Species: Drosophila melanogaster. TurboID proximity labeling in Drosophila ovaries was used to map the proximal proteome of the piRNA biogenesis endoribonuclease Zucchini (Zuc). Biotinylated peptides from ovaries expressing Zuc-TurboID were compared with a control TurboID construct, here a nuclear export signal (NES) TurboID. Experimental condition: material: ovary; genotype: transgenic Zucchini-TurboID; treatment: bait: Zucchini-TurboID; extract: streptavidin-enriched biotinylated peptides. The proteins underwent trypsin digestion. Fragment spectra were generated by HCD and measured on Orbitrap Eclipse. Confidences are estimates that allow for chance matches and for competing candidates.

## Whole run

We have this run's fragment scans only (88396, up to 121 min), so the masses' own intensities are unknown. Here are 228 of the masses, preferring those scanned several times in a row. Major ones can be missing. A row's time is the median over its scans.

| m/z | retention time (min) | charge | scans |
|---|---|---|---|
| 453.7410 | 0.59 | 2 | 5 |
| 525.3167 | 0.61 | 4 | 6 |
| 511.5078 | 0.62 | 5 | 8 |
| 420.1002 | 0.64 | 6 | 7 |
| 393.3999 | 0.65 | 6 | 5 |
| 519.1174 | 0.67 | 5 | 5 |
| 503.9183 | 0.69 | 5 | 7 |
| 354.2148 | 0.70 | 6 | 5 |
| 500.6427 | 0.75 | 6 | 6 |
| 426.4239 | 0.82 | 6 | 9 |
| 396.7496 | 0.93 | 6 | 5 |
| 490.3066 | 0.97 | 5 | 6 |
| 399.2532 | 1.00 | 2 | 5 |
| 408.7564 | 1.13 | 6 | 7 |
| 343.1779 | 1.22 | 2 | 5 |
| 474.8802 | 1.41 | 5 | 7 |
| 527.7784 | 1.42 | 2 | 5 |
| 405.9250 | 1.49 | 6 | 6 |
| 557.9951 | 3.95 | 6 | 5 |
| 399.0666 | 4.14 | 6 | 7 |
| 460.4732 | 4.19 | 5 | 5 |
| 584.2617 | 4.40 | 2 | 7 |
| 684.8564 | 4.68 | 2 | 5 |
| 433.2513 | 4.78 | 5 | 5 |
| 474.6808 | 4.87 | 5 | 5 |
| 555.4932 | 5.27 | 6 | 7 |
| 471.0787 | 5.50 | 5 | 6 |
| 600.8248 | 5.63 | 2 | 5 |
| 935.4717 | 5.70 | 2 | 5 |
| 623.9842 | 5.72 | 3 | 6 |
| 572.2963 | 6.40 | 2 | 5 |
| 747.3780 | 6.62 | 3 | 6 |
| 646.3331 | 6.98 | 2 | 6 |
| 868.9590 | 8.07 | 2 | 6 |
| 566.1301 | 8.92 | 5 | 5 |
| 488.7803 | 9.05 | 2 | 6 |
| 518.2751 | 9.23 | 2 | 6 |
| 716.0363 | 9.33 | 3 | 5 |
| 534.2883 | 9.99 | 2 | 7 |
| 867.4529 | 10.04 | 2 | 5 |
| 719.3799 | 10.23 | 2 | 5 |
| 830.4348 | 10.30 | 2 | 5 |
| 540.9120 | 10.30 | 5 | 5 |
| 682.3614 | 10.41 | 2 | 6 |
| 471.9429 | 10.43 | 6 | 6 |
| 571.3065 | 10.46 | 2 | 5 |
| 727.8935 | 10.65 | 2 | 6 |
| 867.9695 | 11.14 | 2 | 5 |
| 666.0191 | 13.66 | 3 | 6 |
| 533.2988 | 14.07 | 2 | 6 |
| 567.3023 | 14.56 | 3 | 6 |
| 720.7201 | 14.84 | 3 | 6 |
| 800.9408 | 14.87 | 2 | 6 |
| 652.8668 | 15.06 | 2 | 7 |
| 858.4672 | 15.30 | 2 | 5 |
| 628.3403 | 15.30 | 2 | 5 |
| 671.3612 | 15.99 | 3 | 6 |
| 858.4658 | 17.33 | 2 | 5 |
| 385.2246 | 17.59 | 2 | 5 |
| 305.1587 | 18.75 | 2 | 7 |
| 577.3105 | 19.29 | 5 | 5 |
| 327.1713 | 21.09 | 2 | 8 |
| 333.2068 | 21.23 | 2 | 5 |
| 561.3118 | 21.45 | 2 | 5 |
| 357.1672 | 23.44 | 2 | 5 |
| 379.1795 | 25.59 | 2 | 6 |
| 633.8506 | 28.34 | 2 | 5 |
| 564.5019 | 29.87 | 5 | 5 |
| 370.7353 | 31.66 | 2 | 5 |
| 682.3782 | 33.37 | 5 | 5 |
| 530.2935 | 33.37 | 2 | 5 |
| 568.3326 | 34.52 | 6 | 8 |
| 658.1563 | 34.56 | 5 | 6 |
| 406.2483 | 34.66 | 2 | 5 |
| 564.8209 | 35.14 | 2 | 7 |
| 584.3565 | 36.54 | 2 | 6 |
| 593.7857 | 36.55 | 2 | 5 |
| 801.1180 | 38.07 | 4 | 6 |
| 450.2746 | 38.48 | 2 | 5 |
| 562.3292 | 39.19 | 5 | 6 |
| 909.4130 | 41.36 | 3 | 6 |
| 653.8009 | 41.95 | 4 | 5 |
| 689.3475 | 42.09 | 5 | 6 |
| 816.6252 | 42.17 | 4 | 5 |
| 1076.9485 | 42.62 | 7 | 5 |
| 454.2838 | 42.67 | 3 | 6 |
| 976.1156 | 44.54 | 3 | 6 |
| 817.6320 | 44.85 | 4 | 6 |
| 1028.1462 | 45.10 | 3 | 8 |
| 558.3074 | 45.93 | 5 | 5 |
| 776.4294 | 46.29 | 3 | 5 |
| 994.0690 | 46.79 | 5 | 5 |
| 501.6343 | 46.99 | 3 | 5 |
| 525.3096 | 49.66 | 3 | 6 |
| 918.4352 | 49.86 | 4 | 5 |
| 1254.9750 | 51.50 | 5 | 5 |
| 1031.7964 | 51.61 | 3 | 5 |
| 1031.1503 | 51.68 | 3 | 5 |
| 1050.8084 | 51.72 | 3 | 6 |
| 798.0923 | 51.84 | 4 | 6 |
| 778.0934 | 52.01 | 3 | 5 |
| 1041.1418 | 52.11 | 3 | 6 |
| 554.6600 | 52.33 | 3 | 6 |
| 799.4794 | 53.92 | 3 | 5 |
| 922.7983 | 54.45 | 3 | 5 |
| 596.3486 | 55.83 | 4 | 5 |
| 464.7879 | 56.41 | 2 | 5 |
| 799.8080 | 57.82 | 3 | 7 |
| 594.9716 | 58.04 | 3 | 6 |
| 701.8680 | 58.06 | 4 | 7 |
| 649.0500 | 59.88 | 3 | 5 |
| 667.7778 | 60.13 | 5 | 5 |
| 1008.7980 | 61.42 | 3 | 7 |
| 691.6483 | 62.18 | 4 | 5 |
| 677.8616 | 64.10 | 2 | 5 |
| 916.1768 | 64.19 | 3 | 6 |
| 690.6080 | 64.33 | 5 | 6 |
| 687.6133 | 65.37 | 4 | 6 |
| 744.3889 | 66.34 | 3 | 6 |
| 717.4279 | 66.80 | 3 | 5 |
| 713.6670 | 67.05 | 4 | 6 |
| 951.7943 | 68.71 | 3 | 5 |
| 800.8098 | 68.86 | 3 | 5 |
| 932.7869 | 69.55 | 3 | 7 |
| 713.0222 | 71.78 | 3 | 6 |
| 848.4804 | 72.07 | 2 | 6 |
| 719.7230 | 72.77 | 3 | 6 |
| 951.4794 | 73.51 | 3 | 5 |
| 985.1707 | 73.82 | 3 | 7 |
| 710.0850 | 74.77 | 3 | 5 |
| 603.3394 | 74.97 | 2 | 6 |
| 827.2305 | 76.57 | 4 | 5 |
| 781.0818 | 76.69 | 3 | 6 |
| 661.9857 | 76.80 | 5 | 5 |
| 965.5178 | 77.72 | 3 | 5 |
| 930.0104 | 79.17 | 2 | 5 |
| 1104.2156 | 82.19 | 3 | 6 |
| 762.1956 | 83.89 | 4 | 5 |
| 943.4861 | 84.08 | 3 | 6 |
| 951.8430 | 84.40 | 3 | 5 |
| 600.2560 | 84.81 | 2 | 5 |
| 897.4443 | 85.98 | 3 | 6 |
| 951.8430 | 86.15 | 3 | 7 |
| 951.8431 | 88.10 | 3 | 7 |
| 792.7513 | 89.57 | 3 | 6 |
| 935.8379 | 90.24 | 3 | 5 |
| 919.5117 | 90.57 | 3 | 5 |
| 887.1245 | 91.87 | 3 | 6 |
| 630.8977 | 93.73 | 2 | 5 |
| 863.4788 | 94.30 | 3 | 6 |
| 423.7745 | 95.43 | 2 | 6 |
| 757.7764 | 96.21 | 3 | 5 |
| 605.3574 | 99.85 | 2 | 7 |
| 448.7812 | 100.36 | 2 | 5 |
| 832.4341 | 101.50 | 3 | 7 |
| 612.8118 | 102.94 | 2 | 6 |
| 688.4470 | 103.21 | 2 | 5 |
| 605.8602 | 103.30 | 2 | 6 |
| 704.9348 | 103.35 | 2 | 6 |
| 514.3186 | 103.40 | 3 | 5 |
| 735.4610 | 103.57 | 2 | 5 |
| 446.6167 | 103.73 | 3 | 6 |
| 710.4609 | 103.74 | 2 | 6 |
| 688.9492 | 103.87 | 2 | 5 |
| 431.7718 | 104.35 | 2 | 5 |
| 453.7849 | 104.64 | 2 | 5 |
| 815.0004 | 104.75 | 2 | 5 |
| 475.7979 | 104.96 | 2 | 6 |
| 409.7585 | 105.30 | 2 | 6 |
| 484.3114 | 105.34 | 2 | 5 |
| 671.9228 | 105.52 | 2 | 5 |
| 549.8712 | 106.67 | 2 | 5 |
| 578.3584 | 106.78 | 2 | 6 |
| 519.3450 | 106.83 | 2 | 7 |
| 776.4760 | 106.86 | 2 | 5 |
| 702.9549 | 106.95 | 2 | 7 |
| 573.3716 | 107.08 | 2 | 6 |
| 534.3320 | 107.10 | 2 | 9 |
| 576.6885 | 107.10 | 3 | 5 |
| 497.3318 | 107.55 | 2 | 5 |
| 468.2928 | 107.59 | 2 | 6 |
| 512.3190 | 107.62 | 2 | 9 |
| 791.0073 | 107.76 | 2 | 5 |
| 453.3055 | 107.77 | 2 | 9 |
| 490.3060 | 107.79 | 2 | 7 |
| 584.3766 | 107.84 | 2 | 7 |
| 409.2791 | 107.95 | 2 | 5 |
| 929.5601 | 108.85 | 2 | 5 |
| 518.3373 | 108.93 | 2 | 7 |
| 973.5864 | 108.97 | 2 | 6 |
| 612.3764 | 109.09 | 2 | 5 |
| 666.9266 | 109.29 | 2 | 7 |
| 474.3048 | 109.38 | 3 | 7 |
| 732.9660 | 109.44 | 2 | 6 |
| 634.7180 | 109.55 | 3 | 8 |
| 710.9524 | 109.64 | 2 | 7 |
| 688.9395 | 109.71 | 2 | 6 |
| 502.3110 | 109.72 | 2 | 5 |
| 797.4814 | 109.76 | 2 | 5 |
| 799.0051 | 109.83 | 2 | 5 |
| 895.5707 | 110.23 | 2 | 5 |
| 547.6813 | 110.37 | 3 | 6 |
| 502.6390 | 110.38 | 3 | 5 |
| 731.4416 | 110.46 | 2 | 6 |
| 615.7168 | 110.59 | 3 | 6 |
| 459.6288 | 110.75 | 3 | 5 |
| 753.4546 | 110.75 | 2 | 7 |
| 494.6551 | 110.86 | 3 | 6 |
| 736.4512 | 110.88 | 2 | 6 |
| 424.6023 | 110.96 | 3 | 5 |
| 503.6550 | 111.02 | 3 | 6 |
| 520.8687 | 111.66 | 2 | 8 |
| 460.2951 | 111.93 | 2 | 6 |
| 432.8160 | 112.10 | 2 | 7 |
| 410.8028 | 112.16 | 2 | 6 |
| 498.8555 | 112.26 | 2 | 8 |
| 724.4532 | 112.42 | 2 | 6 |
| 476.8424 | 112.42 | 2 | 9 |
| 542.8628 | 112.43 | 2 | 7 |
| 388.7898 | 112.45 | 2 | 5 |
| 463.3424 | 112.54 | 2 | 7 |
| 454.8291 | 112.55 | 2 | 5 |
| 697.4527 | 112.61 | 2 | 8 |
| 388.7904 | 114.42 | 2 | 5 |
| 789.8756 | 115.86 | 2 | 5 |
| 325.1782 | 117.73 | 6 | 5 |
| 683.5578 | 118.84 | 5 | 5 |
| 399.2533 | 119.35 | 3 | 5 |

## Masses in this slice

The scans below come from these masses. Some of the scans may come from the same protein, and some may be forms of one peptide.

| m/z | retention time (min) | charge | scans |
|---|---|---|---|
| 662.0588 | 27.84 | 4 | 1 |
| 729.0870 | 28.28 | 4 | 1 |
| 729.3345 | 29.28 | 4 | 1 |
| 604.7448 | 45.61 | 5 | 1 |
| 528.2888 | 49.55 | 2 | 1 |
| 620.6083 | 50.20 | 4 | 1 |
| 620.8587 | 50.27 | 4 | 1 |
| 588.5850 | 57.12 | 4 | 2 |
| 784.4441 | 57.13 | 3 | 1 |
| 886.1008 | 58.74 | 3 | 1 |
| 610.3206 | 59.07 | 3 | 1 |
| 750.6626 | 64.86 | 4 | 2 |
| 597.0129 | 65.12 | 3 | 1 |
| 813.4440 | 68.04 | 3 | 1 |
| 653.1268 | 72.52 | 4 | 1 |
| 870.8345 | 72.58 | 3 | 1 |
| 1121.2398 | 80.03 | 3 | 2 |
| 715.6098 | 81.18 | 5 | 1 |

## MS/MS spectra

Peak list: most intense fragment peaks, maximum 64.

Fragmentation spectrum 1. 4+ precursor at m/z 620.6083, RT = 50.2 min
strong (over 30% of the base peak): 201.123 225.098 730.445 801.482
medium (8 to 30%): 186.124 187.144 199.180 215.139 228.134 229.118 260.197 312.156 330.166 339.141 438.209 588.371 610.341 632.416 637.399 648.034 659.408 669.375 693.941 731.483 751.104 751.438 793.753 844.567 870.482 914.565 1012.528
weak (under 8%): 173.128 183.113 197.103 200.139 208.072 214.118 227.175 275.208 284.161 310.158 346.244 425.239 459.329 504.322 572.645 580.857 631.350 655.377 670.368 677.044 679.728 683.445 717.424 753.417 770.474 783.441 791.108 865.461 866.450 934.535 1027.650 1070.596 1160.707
Putative peptide: DITLVAHSKAVETSLLAAAELAKK
Assignment confidence: 99%
Alternatives: none close
Source protein: Pyruvate dehydrogenase E1 component subunit beta, mitochondrial (Pdhb, Q7K5K3)
Matched peaks:
int. IT-28 187.144
int. HS-28 197.103
int. LL-28 199.180
int. KA 200.139
a2 201.123
int. AAA 214.118
int. IT 215.139
int. HS 225.098
int. LL 227.175
b2 229.118
y2 275.208
b3-18 312.156
b3 330.166
y3 346.244
b4-18 425.239
y4 459.329
y5 588.371
b19(3+) 631.350
y6 659.408
y20(3+) 679.728
y21(3+) 717.424
y7 730.445
y22(3+) 751.104
y22(3+) isotope 751.438
y8 801.482
y9 914.565
y10 1027.650

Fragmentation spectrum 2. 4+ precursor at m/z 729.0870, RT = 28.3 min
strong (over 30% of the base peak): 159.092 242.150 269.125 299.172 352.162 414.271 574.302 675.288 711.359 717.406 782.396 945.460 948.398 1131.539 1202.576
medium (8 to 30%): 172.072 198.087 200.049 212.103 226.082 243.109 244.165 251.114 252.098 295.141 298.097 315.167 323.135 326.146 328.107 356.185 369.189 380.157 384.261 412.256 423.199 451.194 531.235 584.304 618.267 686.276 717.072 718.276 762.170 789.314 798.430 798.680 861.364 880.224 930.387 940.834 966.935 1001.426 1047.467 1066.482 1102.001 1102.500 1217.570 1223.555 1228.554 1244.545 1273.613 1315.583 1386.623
Putative peptide: GPNGAASGVAAQHSQC[Carbamidomethyl]FAAWYAHC[Carbamidomethyl]PGLK
Assignment confidence: 90%
Alternatives: none close
Source protein: Pyruvate dehydrogenase E1 component subunit beta, mitochondrial (Pdhb, Q7K5K3)
Matched peaks:
immonium W 159.092
int. NG 172.072
int. PN 212.103
int. VAA 242.150
int. NGA 243.109
b3-18 251.114
b3-17 252.098
b3 269.125
int. HC[Carbamidomethyl] 298.097
int. GVAA 299.172
int. ASGV 315.167
b4 326.146
y6(2+) 356.185
b5-17 380.157
y4 414.271
b6-17 451.194
y5 574.302
y6 711.359
y7 782.396
y8 945.460
y16(2+) 966.935
b21(2+) 1066.482
b22(2+) 1102.001
b22(2+) isotope 1102.500
y9 1131.539
y10 1202.576
y22(2+) 1223.555
y11 1273.613

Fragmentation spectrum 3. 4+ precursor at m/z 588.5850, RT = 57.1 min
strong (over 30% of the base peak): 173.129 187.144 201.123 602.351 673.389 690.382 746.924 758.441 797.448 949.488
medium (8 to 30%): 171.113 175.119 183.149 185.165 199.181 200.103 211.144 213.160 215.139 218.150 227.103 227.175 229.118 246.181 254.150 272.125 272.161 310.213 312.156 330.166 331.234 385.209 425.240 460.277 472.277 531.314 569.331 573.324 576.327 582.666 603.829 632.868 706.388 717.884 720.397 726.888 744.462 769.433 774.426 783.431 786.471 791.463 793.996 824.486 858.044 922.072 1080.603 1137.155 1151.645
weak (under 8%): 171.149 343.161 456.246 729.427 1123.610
Against scan 1, this peptide measures about 128.09 Da lighter. Shared peaks include that scan's b2 and b3. Shifted by that mass: scan 1's y3 to 218.150 (y2 here), y4 to 331.234 (y3 here), y5 to 460.277 (y4 here), y6 to 531.314 (y5 here), y7 to 602.351 (y6 here).
Putative peptide: DITLVAHSKAVETSLLAAAELAK
Assignment confidence: 90%
Alternatives: none close
Source protein: Pyruvate dehydrogenase E1 component subunit beta, mitochondrial (Pdhb, Q7K5K3)
Matched peaks:
a2 201.123
y2 218.150
b2 229.118
int. AAE 272.125
b3-18 312.156
b3 330.166
y3 331.234
int. AAAE 343.161
int. AAEL 385.209
b4-18 425.240
y4 460.277
y5 531.314
y6 602.351
y7 673.389
b14-18(2+) 717.884
b14(2+) 726.888
b15-18(2+) 774.426
b15(2+) 783.431
y8 786.471
Further peaks fit a co-eluting peptide: TVAQLDVSHAKLVSGKTLFSMFTPEVK (5+, m/z 587.52): y2 246.181, b3 272.161, y4 472.277, y5 573.324, y6 720.397

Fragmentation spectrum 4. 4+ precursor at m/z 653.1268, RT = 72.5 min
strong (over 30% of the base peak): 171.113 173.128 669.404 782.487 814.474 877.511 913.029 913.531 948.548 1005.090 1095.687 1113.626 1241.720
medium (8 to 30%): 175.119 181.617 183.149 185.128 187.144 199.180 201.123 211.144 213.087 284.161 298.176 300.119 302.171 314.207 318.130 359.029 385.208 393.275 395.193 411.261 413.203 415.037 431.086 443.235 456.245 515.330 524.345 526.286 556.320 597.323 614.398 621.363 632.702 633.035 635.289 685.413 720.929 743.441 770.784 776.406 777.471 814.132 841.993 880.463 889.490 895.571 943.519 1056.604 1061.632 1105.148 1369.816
Putative peptide: AVETSLLAAAELAKKGIEAEVINLR
Assignment confidence: 99%
Alternatives: none close
Source protein: Pyruvate dehydrogenase E1 component subunit beta, mitochondrial (Pdhb, Q7K5K3)
Matched peaks:
b2 171.113
int. SL-28 173.128
y1 175.119
int. LA 185.128
int. SL 201.123
int. TSL-18 284.161
int. ETS-18 300.119
int. TSL 302.171
int. SLL 314.207
int. ETS 318.130
int. AAEL 385.208
int. EVIN 456.245
y4 515.330
y5 614.398
y11(2+) 621.363
y18(3+) 632.702
y18(3+) isotope 633.035
y12(2+) 685.413
y13(2+) 720.929
y6 743.441
y22(3+) 770.784
y14(2+) 777.471
y7 814.474
y15(2+) 841.993
y16(2+) 877.511
y17(2+) 913.029
y17(2+) isotope 913.531
y8 943.519
y18(2+) 948.548
y19(2+) 1005.090
y9 1056.604
y20(2+) 1061.632
y21(2+) 1105.148
y10 1113.626
y11 1241.720
y12 1369.816

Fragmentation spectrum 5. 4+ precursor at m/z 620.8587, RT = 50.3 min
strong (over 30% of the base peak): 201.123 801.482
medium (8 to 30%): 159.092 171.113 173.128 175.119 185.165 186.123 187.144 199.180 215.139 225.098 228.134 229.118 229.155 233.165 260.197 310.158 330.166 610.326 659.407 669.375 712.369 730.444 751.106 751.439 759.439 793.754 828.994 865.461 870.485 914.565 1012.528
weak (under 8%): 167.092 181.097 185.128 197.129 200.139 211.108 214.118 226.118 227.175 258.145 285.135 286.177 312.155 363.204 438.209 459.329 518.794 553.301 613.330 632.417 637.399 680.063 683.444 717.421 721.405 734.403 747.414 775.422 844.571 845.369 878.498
Putative peptide: DITLVAHSKAVETSLLAAAELAKK as its M+1 isotope
Assignment confidence: 90%
Alternatives: none close
Source protein: Pyruvate dehydrogenase E1 component subunit beta, mitochondrial (Pdhb, Q7K5K3)
Matched peaks:
a2 201.123
b2-18 211.108
int. AAA 214.118
b2 229.118
y5-17(2+) 286.177
b3-18 312.155
b3 330.166
y4 459.329
b10(2+) 518.794
y6 659.407
y21(3+) 717.421
y7 730.444
y22(3+) 751.106
y22(3+) isotope 751.439
y8 801.482
y9 914.565

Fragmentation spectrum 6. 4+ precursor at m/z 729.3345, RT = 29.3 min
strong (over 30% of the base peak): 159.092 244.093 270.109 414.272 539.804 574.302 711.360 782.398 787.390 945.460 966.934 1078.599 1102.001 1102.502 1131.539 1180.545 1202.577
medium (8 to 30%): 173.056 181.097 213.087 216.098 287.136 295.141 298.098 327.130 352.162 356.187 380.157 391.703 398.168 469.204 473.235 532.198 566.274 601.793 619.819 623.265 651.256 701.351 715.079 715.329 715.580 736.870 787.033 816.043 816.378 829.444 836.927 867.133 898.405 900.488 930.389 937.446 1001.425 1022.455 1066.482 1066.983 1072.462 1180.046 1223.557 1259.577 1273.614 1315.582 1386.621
Against scan 2, this peptide measures about 0.99 Da heavier. The peaks in common include scan 2's y6(2+), y7, y8, y9, y10, y11, y16(2+) and y22(2+). Shifted by that mass: scan 2's b3 to 270.109, b4 to 327.130.
Putative peptide: GPN[Deamidated]GAASGVAAQHSQC[Carbamidomethyl]FAAWYAHC[Carbamidomethyl]PGLK
Assignment confidence: 95%
Alternatives: none close
Source protein: Pyruvate dehydrogenase E1 component subunit beta, mitochondrial (Pdhb, Q7K5K3)
Matched peaks:
immonium W 159.092
int. N[Deamidated]G 173.056
int. PN[Deamidated] 213.087
int. SQ 216.098
int. N[Deamidated]GA 244.093
b3 270.109
int. GAAS 287.136
int. HC[Carbamidomethyl] 298.098
b4 327.130
y6(2+) 356.187
b5-18 380.157
y7(2+) 391.703
b5 398.168
y4 414.272
b6 469.204
y8(2+) 473.235
int. YAHC[Carbamidomethyl] 532.198
y9(2+) 566.274
y5 574.302
y10(2+) 601.793
y6 711.360
y27(4+) 715.079
y27(4+) isotope 715.329
y27(4+) 2nd isotope 715.580
y7 782.398
y21(3+) 787.033
y22(3+) 816.043
y22(3+) isotope 816.378
y15(2+) 898.405
y8 945.460
y16(2+) 966.934
y17-17(2+) 1022.455
y18(2+) 1066.482
y18(2+) isotope 1066.983
y19(2+) 1102.001
y19(2+) isotope 1102.502
y9 1131.539
y21(2+) 1180.046
y21(2+) isotope 1180.545
y10 1202.577
y22(2+) 1223.557
y11 1273.614

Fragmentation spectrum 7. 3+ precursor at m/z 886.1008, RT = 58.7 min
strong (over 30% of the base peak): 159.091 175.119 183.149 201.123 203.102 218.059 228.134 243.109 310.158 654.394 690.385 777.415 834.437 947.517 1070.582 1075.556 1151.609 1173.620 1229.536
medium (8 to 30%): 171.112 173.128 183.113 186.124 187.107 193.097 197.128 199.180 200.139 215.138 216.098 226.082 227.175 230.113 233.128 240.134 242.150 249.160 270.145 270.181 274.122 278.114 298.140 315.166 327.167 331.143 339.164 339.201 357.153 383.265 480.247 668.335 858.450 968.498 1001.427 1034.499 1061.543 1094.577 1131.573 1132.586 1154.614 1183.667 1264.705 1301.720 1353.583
Putative peptide: NNQSGGDVTQIDYIGFIGSPIMTTK
Assignment confidence: 85%
Alternatives: none close
Source protein: Thioredoxin-like protein TXL (Txl, Q7KMR7)
Matched peaks:
b3 357.153
y4 480.247
y6 690.385
y7 777.415
y8 834.437
y9 947.517
b10 1001.427
y11 1151.609
b12 1229.536
y12 1264.705

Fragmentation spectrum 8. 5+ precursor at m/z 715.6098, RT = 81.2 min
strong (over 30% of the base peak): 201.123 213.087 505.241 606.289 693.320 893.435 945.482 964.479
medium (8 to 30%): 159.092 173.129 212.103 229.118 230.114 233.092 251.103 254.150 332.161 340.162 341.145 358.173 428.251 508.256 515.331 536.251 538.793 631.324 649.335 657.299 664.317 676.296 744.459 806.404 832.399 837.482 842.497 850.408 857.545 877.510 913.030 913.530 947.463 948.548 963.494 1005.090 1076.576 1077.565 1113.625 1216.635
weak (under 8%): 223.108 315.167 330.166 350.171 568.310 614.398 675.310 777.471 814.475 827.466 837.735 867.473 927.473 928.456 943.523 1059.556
Relative to scan 4, the neutral mass is about 964.53 Da heavier. Recurring here: scan 4's y7, y8, y10, y14(2+), y16(2+), y17(2+), y18(2+) and y19(2+).
Putative peptide: DITLVAHSKAVETSLLAAAELAKKGIEAEVINLR
Assignment confidence: 90%
Alternatives: none close
Source protein: Pyruvate dehydrogenase E1 component subunit beta, mitochondrial (Pdhb, Q7K5K3)
Matched peaks:
a2 201.123
b2 229.118
b3 330.166
y4 515.331
y5 614.398
y14(2+) 777.471
y7 814.475
y16(2+) 877.510
y17(2+) 913.030
y17(2+) isotope 913.530
y8 943.523
y18(2+) 948.548
y19(2+) 1005.090
y10 1113.625

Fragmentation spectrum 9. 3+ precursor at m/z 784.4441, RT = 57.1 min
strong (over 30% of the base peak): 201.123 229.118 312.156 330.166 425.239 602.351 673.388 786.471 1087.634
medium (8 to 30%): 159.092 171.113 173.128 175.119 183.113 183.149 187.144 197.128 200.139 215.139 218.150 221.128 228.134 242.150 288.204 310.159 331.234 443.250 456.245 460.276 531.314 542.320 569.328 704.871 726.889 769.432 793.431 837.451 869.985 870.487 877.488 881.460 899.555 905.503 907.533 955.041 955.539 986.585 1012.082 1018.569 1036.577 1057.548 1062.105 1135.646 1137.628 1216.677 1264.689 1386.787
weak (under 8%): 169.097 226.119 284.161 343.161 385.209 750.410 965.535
The same neutral mass as scan 3, in a different charge state and at about the same time. Shared peaks include that scan's b14(2+), y2, y3, y4, y5, y6, y7 and y8.
Putative peptide: DITLVAHSKAVETSLLAAAELAK
Assignment confidence: 99%
Alternatives: none close
Source protein: Pyruvate dehydrogenase E1 component subunit beta, mitochondrial (Pdhb, Q7K5K3)
Matched peaks:
int. VA 171.113
int. IT-28 187.144
int. IT-18 197.128
y2-18 200.139
a2 201.123
int. IT 215.139
y2 218.150
b2 229.118
b3-18 312.156
b3 330.166
y3 331.234
int. AAAE 343.161
int. AAEL 385.209
b4-18 425.239
b4 443.250
y4 460.276
y5 531.314
b5 542.320
y6 602.351
y7 673.388
b14(2+) 726.889
b7 750.410
y8 786.471
b8 837.451
y17(2+) 869.985
y17(2+) isotope 870.487
y9 899.555
y18(2+) 905.503
y19(2+) 955.041
y19(2+) isotope 955.539
b9 965.535
y10 986.585
b10-18 1018.569
b10 1036.577
y21(2+) 1062.105
y11 1087.634
b11 1135.646
y12 1216.677
b12 1264.689
y14 1386.787

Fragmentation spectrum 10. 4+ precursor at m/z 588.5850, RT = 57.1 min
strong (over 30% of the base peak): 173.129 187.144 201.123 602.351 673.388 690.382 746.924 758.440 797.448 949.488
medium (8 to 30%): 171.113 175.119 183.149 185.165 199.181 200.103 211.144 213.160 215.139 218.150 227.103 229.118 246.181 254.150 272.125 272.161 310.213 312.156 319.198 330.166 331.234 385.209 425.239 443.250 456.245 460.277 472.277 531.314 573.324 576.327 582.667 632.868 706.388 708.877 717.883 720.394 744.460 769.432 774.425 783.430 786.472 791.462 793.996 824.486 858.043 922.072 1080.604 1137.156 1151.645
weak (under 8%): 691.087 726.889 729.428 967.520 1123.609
Same precursor as scan 3 and at about the same time. Recurring here: that scan's b15(2+), y2, y3, y4, y5, y6, y7 and y8.
Putative peptide: DITLVAHSKAVETSLLAAAELAK
Assignment confidence: 99%
Alternatives: none close
Source protein: Pyruvate dehydrogenase E1 component subunit beta, mitochondrial (Pdhb, Q7K5K3)
Matched peaks:
a2 201.123
y2 218.150
b2 229.118
int. AAE 272.125
b3-18 312.156
b3 330.166
y3 331.234
int. AAEL 385.209
b4-18 425.239
b4 443.250
y4 460.277
y5 531.314
y6 602.351
y7 673.388
b14-18(2+) 717.883
b14(2+) 726.889
b15-18(2+) 774.425
b15(2+) 783.430
y8 786.472
Further peaks fit a co-eluting peptide: TVAQLDVSHAKLVSGKTLFSMFTPEVK (5+, m/z 587.52): y2 246.181, b3 272.161, y4 472.277, y5 573.324, y6 720.394

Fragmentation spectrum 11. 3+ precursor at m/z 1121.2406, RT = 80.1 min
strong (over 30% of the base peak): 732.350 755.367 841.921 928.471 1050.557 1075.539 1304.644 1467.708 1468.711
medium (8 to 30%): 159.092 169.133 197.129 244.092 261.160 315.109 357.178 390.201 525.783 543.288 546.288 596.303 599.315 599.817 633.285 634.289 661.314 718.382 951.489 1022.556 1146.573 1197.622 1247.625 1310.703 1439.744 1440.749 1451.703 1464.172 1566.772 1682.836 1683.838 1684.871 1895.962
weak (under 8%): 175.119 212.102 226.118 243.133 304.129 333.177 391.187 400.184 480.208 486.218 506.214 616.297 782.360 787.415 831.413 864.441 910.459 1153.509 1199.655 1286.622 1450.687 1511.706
Putative peptide: SAIRDPDPVVFLENELVYGTAFPVADNVADK
Assignment confidence: 99%
Alternatives: none close
Source protein: Pyruvate dehydrogenase E1 component subunit beta, mitochondrial (Pdhb, Q7K5K3)
Matched peaks:
int. PV-28 169.133
int. PV 197.129
int. LE 243.133
int. EN 244.092
int. FL 261.160
y3 333.177
int. LEN 357.178
int. FLE 390.201
int. VADN 400.184
int. LENE 486.218
b10(2+) 525.783
b5 543.288
y5 546.288
int. PVADNV 596.303
b11(2+) 599.315
b11(2+) isotope 599.817
y6 661.314
y7 732.350
b7 755.367
y8 831.413
b15(2+) 841.921
y9-18 910.459
y9 928.471
b9 951.489
a10 1022.556
b10 1050.557
y10 1075.539
y11 1146.573
b11 1197.622
y12 1247.625
y13 1304.644
b12 1310.703
b13 1439.744
b13 isotope 1440.749
y14-17 1450.687
y14-17 isotope 1451.703
y14 1467.708
y14 isotope 1468.711
y15 1566.772
b15 1682.836
b15 isotope 1683.838

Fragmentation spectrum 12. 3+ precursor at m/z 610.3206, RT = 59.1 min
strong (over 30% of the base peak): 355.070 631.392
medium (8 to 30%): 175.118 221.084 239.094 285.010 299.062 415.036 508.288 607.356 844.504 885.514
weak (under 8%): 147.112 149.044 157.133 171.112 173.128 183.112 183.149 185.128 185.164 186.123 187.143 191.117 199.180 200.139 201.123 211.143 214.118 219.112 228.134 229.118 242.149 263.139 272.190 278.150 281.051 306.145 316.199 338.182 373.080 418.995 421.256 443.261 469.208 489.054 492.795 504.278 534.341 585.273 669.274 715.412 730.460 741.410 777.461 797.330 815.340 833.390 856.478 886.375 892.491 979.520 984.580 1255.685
Putative peptide: [Carbamidomethyl]-TFYMSAGAVNVPIVFR
Assignment confidence: 70%
Alternatives: none close
Source protein: Pyruvate dehydrogenase E1 component subunit beta, mitochondrial (Pdhb, Q7K5K3), if the peptide is right
Matched peaks:
y1 175.118
int. GAV 228.134
a2 278.150
b2 306.145
y5(2+) 316.199
y3 421.256
b3 469.208
y4 534.341
y5 631.392
b5-18 669.274
y6 730.460
b7-18 797.330
b7 815.340
y7 844.504
b8 886.375

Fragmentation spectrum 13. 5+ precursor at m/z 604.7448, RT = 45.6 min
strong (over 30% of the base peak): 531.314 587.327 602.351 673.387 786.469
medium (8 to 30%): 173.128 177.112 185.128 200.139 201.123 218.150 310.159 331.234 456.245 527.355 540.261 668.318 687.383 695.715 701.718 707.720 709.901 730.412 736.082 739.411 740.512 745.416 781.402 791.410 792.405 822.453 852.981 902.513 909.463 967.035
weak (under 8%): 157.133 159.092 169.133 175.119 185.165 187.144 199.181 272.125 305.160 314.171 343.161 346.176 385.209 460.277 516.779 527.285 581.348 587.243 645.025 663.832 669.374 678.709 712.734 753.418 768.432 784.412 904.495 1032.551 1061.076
Compared with scan 3, this peptide measures about 668.38 Da heavier. The peaks in common include that scan's y2, y3, y4, y5, y6, y7 and y8. Shifted by that mass, divided by the ion's charge: that scan's b14(2+) to 1061.076 (b20(2+) here).
Putative peptide: VMRPGKDITLVAHSKAVETSLLAAAELAK
Assignment confidence: 99%
Alternatives: none close
Source protein: Pyruvate dehydrogenase E1 component subunit beta, mitochondrial (Pdhb, Q7K5K3)
Matched peaks:
int. LA-28 157.133
int. LA 185.128
y2-18 200.139
y2-17 201.123
y2 218.150
int. AAE 272.125
int. AEL 314.171
y3 331.234
int. AAAE 343.161
int. AAEL 385.209
y4 460.277
y5 531.314
y6 602.351
b18(3+) 645.025
y7 673.387
b19(3+) 678.709
b20(3+) 707.720
b13(2+) 709.901
b21(3+) 745.416
b14(2+) 753.418
b7 784.412
y8 786.469
b16(2+) 852.981
b17(2+) 902.513
b18(2+) 967.035
b20(2+) 1061.076

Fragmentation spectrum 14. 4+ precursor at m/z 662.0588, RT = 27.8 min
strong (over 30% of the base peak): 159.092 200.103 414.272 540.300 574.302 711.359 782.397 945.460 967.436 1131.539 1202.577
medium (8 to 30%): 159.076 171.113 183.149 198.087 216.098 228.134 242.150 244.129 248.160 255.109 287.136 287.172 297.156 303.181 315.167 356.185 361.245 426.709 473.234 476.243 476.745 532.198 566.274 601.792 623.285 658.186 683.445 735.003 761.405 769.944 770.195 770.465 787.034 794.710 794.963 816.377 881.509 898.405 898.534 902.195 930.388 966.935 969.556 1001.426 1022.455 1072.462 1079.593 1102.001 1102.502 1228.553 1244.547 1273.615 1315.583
Relative to scan 2, this peptide measures about 268.11 Da lighter. The peaks in common include that scan's y6, y6(2+), y7, y8, y9, y10, y11 and y16(2+).
Putative peptide: GAASGVAAQHSQC[Carbamidomethyl]FAAWYAHC[Carbamidomethyl]PGLK
Assignment confidence: 99%
Alternatives: none close
Source protein: Pyruvate dehydrogenase E1 component subunit beta, mitochondrial (Pdhb, Q7K5K3)
Matched peaks:
int. AS 159.076
immonium W 159.092
int. VA 171.113
int. SQ-18 198.087
b3 200.103
int. SQ 216.098
int. GVA 228.134
int. VAA 242.150
int. SGV 244.129
b4 287.136
int. ASGV 315.167
y6(2+) 356.185
y4 414.272
y8(2+) 473.234
int. YAHC[Carbamidomethyl] 532.198
y9(2+) 566.274
y5 574.302
y10(2+) 601.792
y6 711.359
y19(3+) 735.003
y7 782.397
y21(3+) 787.034
y15(2+) 898.405
y8 945.460
y16(2+) 966.935
y16(2+) isotope 967.436
y17-17(2+) 1022.455
y19(2+) 1102.001
y19(2+) isotope 1102.502
y9 1131.539
y10 1202.577
y11 1273.615

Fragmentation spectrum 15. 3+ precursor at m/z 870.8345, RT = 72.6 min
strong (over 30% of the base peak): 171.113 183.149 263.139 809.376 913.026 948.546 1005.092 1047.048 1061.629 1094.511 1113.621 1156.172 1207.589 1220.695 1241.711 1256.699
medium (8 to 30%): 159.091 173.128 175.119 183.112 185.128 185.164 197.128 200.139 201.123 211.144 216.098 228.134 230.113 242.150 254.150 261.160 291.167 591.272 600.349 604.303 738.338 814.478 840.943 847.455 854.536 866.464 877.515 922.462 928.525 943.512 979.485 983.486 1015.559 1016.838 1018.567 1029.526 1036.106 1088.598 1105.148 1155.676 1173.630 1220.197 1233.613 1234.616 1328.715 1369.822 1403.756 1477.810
Putative peptide: AVETSLLAAAELAKKGIEAEVINLR as its M+1 isotope
Assignment confidence: 99%
Alternatives: none close
Source protein: Pyruvate dehydrogenase E1 component subunit beta, mitochondrial (Pdhb, Q7K5K3)
Matched peaks:
b2 171.113
y1 175.119
y7 814.478
y16(2+) 877.515
y17(2+) 913.026
y8 943.512
y18(2+) 948.546
y19(2+) 1005.092
y20(2+) 1061.629
y21(2+) 1105.148
y10 1113.621
y22(2+) 1155.676
y22(2+) isotope 1156.172
y23(2+) 1220.197
y23(2+) isotope 1220.695
y11 1241.711
y12 1369.822

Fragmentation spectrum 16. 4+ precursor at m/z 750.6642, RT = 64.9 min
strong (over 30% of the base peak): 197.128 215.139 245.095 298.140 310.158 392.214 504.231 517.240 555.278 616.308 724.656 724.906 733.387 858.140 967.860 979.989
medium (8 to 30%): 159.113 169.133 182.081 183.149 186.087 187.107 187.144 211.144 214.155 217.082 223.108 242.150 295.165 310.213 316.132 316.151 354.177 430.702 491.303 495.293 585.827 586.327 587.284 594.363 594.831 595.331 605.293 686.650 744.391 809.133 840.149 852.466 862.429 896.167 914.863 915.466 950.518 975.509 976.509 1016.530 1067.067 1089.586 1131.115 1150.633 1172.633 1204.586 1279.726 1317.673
Putative peptide: VSELPTLKTYANYQIKTVEEVGYLLK
Assignment confidence: 45%
Alternatives: none close
Source protein: Trehalose 6-phosphate phosphatase (Tppl, Q9VM18), if the peptide is right
Matched peaks:
a2 159.113
b2 187.107
y3(2+) 187.144
b3-18 298.140
b3 316.151
y8 950.518
y10 1150.633

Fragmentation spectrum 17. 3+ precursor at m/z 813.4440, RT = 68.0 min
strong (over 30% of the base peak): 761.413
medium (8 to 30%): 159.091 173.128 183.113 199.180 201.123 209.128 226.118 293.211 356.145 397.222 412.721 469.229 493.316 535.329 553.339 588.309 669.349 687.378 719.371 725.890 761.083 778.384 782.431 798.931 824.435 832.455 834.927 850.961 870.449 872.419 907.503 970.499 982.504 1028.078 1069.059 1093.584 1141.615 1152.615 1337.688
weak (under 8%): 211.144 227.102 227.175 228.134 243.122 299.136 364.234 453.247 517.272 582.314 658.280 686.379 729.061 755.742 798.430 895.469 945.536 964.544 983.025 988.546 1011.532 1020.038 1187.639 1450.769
Putative peptide: GVPQEIIHLIGQGISAHVAGAAGNK as its M+1 isotope
Assignment confidence: 90%
Alternatives: none close
Source protein: Vitellogenin-3 (Yp3, P06607)
Matched peaks:
int. VAG 228.134
int. IIH 364.234
y9(2+) 412.721
y6 517.272
y7 588.309
y15(2+) 669.349
y8 687.378
y16(2+) 725.890
y23(3+) 761.083
y23(3+) isotope 761.413
y17(2+) 782.431
b16-17(2+) 798.931
y9 824.435
y18(2+) 850.961
y10 895.469
y19(2+) 907.503
y11 982.504
y13 1152.615
y15 1337.688
y16 1450.769

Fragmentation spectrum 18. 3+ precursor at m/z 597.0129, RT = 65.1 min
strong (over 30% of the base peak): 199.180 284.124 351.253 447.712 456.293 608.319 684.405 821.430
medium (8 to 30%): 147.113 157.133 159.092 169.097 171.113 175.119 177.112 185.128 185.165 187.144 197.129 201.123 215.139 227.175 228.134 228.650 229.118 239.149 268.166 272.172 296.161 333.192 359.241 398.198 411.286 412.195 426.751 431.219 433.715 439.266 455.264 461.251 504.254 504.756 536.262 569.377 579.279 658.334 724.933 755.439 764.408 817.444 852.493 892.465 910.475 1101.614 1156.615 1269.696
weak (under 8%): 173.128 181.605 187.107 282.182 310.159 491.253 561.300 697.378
Putative peptide: no confident match
A peptide near this m/z would explain some peaks: LLTQARPQLDVFLKYAKVELTPPTPADIPAIR (6+, m/z 596.68): y1 175.119, b2 227.175, y3 359.241, y4 456.293, y5 569.377, y6 684.405, y7 755.439, y8 852.493

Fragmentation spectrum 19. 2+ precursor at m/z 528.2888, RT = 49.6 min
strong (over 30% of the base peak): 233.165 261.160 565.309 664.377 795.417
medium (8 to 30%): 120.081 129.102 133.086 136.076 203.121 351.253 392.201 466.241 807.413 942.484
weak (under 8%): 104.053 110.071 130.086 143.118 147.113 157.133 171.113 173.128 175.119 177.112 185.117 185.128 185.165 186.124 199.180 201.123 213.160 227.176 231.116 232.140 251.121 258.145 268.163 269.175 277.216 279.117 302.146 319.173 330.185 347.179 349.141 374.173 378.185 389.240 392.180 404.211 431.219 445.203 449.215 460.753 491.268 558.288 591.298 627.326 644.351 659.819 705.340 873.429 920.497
Putative peptide: IFMVVFSGR
Assignment confidence: 99%
Alternatives: none close
Source protein: Trehalose 6-phosphate phosphatase (Tppl, Q9VM18)
Matched peaks:
immonium M 104.053
immonium F 120.081
y1 175.119
int. MV-28 203.121
int. MV 231.116
y2 232.140
a2 233.165
int. FM-28 251.121
b2 261.160
int. FM 279.117
y3-17 302.146
y3 319.173
int. MVV 330.185
int. FMV 378.185
b3 392.201
y4-17 449.215
y4 466.241
b4 491.268
y5 565.309
y6 664.377
y7 795.417
y8 942.484

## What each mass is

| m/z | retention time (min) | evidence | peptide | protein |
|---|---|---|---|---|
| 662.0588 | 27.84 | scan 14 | GAASGVAAQHSQC[Carbamidomethyl]FAAWYAHC[Carbamidomethyl]PGLK | Pdhb |
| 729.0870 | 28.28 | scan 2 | GPNGAASGVAAQHSQC[Carbamidomethyl]FAAWYAHC[Carbamidomethyl]PGLK | Pdhb |
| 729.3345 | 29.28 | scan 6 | GPN[Deamidated]GAASGVAAQHSQC[Carbamidomethyl]FAAWYAHC[Carbamidomethyl]PGLK | Pdhb |
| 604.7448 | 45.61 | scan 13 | VMRPGKDITLVAHSKAVETSLLAAAELAK | Pdhb |
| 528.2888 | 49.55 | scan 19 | IFMVVFSGR | Tppl |
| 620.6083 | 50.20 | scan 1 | DITLVAHSKAVETSLLAAAELAKK | Pdhb |
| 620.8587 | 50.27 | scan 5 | DITLVAHSKAVETSLLAAAELAKK as its M+1 isotope | Pdhb |
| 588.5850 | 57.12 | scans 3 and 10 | DITLVAHSKAVETSLLAAAELAK | Pdhb |
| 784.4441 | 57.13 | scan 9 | DITLVAHSKAVETSLLAAAELAK | Pdhb |
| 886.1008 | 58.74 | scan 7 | NNQSGGDVTQIDYIGFIGSPIMTTK | Txl |
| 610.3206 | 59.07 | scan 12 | [Carbamidomethyl]-TFYMSAGAVNVPIVFR (uncertain) | Pdhb, if the peptide is right |
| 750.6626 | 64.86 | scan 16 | VSELPTLKTYANYQIKTVEEVGYLLK (only a guess) | Tppl, if the peptide is right |
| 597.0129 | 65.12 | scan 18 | unlabelled | - |
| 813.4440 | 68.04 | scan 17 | GVPQEIIHLIGQGISAHVAGAAGNK as its M+1 isotope | Yp3 |
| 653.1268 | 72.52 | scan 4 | AVETSLLAAAELAKKGIEAEVINLR | Pdhb |
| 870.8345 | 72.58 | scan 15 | AVETSLLAAAELAKKGIEAEVINLR as its M+1 isotope | Pdhb |
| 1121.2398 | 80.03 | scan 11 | SAIRDPDPVVFLENELVYGTAFPVADNVADK | Pdhb |
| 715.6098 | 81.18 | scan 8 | DITLVAHSKAVETSLLAAAELAKKGIEAEVINLR | Pdhb |

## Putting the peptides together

- Scans 1, 2, 3, 4, 5, 6, 8, 9, 10, 11, 13, 14 and 15: 8 peptides of Pyruvate dehydrogenase E1 component subunit beta, mitochondrial (Pdhb, Q7K5K3). These scans cover residues 142-169, 185-215 and 226-265 of its 365 residues. Scan 12 may belong here too.